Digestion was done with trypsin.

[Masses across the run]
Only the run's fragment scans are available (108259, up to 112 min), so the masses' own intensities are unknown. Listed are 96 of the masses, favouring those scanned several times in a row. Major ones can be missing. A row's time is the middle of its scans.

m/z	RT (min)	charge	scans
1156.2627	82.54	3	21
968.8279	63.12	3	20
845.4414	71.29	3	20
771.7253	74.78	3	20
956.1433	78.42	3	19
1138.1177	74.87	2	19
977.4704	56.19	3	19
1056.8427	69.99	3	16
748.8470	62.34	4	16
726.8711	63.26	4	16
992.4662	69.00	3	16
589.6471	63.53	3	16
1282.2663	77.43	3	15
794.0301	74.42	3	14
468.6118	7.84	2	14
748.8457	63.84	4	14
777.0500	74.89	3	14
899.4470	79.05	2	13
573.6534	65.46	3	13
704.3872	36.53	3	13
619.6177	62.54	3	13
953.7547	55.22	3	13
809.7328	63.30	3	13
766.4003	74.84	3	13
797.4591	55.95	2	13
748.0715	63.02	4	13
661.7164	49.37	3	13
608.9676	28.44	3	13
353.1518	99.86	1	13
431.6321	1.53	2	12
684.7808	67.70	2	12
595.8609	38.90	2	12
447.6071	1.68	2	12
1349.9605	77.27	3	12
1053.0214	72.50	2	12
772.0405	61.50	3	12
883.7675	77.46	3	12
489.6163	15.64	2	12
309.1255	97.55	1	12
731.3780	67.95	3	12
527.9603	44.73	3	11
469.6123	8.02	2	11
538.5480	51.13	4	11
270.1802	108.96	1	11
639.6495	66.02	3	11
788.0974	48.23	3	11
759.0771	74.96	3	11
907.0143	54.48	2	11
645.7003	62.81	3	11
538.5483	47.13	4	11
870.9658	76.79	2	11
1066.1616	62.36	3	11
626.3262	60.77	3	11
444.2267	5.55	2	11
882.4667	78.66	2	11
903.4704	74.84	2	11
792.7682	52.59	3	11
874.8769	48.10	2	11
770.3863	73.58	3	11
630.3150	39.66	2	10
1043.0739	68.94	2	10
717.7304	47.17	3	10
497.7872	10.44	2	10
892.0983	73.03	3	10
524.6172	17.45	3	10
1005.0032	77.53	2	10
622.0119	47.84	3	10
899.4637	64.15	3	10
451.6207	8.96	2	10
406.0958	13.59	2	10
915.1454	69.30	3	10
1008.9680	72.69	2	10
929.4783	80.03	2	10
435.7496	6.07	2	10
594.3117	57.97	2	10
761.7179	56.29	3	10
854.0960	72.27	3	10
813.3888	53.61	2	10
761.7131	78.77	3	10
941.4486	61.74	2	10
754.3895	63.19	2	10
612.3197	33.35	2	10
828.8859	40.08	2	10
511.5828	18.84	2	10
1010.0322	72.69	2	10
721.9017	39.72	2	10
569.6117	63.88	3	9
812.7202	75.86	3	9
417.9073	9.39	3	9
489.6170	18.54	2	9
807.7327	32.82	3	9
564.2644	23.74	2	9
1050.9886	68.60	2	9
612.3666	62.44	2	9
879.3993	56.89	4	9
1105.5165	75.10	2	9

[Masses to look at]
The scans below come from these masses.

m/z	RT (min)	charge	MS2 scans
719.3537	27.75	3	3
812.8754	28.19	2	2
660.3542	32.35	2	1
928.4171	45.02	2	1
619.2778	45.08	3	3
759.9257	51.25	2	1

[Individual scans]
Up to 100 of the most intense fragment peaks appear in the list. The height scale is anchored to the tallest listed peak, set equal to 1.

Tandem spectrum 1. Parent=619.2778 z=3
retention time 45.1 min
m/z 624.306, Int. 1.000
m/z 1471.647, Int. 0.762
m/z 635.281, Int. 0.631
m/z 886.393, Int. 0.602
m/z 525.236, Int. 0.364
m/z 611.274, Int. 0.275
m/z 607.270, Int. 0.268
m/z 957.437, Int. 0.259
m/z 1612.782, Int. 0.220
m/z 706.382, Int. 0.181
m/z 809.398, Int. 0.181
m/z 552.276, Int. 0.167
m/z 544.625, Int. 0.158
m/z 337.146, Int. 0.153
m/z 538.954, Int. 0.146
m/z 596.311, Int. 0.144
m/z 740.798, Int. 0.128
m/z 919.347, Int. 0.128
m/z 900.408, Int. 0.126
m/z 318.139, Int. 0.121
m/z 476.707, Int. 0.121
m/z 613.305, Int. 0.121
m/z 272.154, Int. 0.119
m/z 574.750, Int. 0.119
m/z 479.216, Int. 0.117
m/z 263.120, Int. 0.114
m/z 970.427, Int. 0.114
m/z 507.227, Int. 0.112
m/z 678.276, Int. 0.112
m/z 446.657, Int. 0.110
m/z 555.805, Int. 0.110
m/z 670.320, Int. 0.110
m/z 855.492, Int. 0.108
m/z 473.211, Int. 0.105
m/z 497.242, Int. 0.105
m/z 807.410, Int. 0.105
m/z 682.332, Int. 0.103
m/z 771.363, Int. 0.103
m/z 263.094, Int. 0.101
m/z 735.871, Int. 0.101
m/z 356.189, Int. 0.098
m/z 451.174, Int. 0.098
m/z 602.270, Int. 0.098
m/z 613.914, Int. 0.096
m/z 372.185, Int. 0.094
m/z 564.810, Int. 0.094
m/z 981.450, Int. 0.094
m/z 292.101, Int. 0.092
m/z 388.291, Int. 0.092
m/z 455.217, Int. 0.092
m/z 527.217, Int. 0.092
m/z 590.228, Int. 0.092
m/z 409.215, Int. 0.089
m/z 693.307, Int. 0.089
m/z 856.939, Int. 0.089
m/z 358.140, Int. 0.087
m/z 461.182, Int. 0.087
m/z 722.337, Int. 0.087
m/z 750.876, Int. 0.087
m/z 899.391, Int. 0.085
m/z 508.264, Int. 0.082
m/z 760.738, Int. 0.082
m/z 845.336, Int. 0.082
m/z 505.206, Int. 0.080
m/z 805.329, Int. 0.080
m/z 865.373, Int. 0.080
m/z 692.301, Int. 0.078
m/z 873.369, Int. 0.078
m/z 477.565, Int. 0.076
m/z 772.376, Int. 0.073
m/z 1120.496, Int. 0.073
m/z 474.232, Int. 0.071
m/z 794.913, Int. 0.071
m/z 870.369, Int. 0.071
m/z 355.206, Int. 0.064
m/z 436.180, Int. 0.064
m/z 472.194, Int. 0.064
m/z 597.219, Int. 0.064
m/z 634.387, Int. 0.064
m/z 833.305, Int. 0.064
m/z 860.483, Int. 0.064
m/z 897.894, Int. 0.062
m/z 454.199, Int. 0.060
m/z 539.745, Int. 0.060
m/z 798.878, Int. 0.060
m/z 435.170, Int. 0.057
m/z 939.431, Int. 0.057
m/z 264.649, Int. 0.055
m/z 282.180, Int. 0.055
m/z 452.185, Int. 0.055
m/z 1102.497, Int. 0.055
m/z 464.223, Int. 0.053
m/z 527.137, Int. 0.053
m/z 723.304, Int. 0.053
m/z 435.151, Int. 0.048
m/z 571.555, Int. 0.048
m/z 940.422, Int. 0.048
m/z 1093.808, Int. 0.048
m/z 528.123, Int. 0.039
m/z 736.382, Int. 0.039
Identified fragments: 635.28 [y5], 318.14 [y5^2], 899.39 [y7], 970.43 [y8], 454.20 [b4], 525.24 [b5], 263.12 [b5^2], 624.31 [b6], 771.36 [b7], 886.39 [b8], 957.44 [b9], 479.22 [b9^2], 1120.50 [b10], 611.27 [b11^2], 476.71 [y8-H2O^2], 693.31 [y12-NH3^2], 507.23 [b5-H2O], 607.27 [b6-NH3], 939.43 [b9-H2O], 1102.50 [b10-H2O], 602.27 [b11-H2O^2], 497.24 [a5], 596.31 [a6], 358.14 [internal PEM], 451.17 [internal DAYT]
Potential peptides:
  THNTAVFDAYTPEMMK - 99%

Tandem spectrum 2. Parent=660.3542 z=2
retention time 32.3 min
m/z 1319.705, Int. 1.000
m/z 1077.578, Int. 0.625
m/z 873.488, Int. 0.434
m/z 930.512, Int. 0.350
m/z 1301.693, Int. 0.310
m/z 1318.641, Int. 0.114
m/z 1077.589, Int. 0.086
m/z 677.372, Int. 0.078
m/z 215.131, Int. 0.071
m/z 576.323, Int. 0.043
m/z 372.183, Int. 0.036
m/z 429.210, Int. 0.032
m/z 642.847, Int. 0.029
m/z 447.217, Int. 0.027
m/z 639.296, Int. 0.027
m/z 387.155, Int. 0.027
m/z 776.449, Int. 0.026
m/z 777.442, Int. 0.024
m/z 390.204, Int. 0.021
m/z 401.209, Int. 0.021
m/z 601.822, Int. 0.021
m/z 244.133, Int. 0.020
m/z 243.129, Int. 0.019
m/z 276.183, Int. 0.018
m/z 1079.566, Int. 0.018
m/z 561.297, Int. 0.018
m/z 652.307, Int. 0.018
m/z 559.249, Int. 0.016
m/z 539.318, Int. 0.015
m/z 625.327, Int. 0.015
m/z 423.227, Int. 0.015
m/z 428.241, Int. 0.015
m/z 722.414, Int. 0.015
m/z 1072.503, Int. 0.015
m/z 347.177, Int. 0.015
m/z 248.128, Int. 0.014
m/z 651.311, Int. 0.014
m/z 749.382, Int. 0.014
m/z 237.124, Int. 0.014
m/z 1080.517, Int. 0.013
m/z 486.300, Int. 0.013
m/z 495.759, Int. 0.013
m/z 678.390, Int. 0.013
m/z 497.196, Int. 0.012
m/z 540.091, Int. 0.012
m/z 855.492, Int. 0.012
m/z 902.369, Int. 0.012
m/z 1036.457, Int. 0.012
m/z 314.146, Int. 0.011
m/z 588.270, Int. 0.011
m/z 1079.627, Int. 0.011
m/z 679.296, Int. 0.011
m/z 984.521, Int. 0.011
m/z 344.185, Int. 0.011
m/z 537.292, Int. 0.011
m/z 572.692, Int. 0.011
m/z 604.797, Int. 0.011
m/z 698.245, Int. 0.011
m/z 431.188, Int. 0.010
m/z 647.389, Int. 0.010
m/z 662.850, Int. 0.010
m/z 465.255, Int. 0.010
Identified fragments: 576.32 [y4], 677.37 [y5], 776.45 [y6], 873.49 [y7], 930.51 [y8], 1077.59 [y9], 243.13 [b2], 390.20 [b3], 447.22 [b4], 855.49 [y7-H2O], 428.24 [y7-H2O^2], 372.18 [b3-H2O], 429.21 [b4-H2O], 625.33 [b6-H2O], 1319.71 [prec]
Potential peptides:
  EIFGPVTC[+57.0215]IKR - 99%

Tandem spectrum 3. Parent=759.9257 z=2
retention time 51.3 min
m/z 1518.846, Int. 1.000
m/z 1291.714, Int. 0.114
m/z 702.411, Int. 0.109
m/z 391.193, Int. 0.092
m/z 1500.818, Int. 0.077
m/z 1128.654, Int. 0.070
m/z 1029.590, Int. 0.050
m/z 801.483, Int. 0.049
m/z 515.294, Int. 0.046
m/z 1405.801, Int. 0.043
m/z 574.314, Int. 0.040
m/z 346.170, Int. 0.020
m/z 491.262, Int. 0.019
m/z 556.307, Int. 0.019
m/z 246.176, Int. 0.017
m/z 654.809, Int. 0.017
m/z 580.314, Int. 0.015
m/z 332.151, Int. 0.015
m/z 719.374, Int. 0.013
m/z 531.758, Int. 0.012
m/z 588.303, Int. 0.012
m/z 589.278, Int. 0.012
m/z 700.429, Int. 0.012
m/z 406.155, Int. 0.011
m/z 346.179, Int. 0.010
Identified fragments: 246.18 [y2], 574.31 [y5], 702.41 [y6], 801.48 [y7], 1029.59 [y9], 515.29 [y9^2], 1128.65 [y10], 1291.71 [y11], 391.19 [b3], 556.31 [y5-H2O], 1518.85 [prec]
Potential peptides:
  NLYVDLVKNDVVK - 99%

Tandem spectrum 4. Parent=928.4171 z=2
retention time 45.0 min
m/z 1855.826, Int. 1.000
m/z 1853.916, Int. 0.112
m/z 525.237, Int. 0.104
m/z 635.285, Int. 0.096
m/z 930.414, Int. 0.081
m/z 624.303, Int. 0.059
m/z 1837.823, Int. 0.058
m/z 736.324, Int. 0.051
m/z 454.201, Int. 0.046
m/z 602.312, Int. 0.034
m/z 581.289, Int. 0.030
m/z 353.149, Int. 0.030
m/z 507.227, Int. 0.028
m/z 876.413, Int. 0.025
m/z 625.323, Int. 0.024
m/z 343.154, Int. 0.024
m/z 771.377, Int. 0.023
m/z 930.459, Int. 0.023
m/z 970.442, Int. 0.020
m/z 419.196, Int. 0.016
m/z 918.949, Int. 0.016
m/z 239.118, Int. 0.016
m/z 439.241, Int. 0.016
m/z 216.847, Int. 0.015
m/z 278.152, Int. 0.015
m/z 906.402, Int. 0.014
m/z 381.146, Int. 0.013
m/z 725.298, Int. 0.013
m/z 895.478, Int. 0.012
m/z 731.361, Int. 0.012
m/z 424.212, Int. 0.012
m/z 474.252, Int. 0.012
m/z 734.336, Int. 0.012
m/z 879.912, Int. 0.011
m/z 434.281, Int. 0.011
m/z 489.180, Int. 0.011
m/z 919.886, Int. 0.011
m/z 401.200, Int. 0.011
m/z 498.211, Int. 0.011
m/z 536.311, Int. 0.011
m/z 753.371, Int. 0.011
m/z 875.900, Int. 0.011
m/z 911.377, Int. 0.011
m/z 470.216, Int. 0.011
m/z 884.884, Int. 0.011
The same neutral mass as scan 1, in a different charge state and at about the same time. The peaks in common include that scan's b4, b5, b6, b7, y5 and y8.
Identified fragments: 278.15 [y2], 635.29 [y5], 736.32 [y6], 970.44 [y8], 239.12 [b2], 353.15 [b3], 454.20 [b4], 525.24 [b5], 624.30 [b6], 771.38 [b7], 507.23 [b5-H2O], 753.37 [b7-H2O], 470.22 [b9-H2O^2], 919.89 [prec-NH3^2], 1855.83 [prec], 489.18 [internal PEMM]
Potential peptides:
  THNTAVFDAYTPEMMK - 99%

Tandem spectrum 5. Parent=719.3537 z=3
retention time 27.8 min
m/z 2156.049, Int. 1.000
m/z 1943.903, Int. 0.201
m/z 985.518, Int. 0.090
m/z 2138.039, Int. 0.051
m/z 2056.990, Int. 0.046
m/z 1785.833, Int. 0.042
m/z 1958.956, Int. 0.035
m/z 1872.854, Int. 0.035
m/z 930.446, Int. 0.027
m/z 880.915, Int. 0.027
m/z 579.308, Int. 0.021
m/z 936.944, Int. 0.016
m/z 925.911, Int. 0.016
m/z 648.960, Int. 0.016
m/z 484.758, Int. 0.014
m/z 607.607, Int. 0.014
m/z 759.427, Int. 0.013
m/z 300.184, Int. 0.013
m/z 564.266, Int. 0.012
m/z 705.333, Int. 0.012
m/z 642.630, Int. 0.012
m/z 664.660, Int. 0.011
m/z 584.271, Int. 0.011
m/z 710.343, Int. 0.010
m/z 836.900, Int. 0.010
Identified fragments: 759.43 [y6], 985.52 [y8], 579.31 [y10^2], 710.34 [y12^2], 1785.83 [y15], 1872.85 [y16], 936.94 [y16^2], 1943.90 [y17], 2056.99 [y18], 484.76 [y8-NH3^2], 2156.05 [prec]
Potential peptides:
  VIASNHDFDATPEKDEIVR - 90%

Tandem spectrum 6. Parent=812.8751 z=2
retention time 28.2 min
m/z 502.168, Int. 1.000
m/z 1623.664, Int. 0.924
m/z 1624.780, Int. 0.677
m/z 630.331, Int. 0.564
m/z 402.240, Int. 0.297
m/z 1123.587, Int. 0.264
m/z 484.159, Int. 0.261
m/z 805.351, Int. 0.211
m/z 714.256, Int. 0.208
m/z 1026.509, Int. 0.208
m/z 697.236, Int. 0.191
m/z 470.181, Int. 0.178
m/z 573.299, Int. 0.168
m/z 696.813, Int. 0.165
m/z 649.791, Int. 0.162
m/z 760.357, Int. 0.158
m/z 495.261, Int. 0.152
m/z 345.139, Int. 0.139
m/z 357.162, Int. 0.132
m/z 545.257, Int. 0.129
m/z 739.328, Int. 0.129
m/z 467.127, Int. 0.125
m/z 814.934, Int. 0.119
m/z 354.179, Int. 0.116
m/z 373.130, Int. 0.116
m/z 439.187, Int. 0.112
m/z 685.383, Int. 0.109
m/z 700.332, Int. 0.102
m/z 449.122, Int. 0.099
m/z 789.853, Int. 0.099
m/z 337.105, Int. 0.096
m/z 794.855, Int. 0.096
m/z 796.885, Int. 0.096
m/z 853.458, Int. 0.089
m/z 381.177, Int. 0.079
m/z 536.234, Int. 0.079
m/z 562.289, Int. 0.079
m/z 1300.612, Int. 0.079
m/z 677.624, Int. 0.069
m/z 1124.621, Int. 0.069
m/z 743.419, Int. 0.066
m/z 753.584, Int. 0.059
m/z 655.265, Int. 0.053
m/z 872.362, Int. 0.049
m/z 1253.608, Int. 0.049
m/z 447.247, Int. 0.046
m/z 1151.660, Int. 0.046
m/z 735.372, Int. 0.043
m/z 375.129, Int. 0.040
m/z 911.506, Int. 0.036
Identified fragments: 402.24 [y4], 573.30 [y6], 630.33 [y7], 743.42 [y8], 911.51 [y10], 1026.51 [y11], 1123.59 [y12], 562.29 [y12^2], 373.13 [b3], 502.17 [b4], 714.26 [b6], 484.16 [b4-H2O], 697.24 [b6-NH3], 345.14 [a3], 381.18 [internal PDPA], 470.18 [internal DQEP]
Potential peptides:
  EDQEPDPALGNGGLGR - 90%

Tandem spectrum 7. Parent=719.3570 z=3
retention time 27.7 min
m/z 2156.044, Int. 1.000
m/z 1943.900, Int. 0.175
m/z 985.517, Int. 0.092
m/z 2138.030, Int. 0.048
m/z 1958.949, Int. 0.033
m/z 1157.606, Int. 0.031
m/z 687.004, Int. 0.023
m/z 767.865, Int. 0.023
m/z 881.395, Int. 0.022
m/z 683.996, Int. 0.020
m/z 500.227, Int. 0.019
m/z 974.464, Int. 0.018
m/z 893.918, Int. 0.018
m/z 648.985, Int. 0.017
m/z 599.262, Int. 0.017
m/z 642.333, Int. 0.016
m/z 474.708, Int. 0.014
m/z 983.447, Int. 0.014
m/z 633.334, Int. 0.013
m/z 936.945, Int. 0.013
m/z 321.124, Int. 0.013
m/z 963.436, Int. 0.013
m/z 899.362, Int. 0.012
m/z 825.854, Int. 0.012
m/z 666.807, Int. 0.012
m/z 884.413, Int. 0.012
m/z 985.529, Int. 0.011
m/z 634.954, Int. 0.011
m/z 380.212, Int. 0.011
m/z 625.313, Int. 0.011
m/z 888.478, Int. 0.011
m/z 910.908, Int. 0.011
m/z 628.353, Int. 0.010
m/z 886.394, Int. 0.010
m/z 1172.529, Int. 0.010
Same precursor as scan 5 and at about the same time. Shared peaks include scan 5's y8, y16^2 and y17.
Identified fragments: 380.21 [y6^2], 888.48 [y7], 985.53 [y8], 1157.61 [y10], 767.87 [y13^2], 936.95 [y16^2], 1943.90 [y17], 884.41 [b8], 500.23 [b9^2], 963.44 [y17-H2O^2], 2156.04 [prec]
Potential peptides:
  VIASNHDFDATPEKDEIVR - 90%

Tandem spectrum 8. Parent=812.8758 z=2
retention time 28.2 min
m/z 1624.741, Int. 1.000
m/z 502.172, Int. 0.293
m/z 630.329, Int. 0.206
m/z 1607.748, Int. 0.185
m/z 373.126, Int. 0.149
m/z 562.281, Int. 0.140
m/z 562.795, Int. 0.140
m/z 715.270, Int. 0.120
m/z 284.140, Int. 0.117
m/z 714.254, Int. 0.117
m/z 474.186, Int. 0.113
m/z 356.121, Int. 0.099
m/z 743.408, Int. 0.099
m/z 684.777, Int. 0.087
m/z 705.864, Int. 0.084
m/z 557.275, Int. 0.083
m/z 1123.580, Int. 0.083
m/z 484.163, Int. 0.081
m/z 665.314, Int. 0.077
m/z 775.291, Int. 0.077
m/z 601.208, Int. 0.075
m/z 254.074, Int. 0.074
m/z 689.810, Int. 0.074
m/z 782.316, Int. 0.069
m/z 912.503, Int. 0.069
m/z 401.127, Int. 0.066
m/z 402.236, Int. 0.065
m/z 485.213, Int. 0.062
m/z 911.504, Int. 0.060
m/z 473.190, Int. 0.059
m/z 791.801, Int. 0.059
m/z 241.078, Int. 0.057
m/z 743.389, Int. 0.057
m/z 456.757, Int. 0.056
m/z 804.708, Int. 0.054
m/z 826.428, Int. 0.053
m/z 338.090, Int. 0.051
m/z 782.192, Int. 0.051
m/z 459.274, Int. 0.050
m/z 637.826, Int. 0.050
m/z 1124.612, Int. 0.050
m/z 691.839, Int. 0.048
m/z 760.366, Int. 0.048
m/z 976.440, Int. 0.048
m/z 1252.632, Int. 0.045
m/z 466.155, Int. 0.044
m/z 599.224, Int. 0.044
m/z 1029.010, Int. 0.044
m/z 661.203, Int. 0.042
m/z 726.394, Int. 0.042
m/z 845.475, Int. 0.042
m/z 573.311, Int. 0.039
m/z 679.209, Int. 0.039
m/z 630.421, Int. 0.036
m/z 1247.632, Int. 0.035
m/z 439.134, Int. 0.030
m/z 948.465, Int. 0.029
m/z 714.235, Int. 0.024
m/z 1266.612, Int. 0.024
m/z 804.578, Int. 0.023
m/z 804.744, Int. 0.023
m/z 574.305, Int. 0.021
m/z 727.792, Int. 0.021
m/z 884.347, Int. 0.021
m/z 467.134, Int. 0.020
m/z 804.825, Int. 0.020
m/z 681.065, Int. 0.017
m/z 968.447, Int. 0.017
Same precursor as scan 6 and at about the same time. Shared peaks include that scan's b4, b6, y6, y7, y8, y10 and y12.
Identified fragments: 459.27 [y5], 573.31 [y6], 630.33 [y7], 743.41 [y8], 911.50 [y10], 1123.58 [y12], 1252.63 [y13], 502.17 [b4], 599.22 [b5], 714.25 [b6], 726.39 [y8-NH3], 484.16 [b4-H2O], 1624.74 [prec], 912.50 [y10 M+1]
Potential peptides:
  EDQEPDPALGNGGLGR - 99%

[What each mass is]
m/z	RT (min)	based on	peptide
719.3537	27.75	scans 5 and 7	VIASNHDFDATPEKDEIVR
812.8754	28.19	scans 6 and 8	EDQEPDPALGNGGLGR
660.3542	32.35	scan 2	EIFGPVTC[+57.0215]IKR
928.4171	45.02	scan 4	THNTAVFDAYTPEMMK
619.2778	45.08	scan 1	THNTAVFDAYTPEMMK
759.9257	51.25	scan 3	NLYVDLVKNDVVK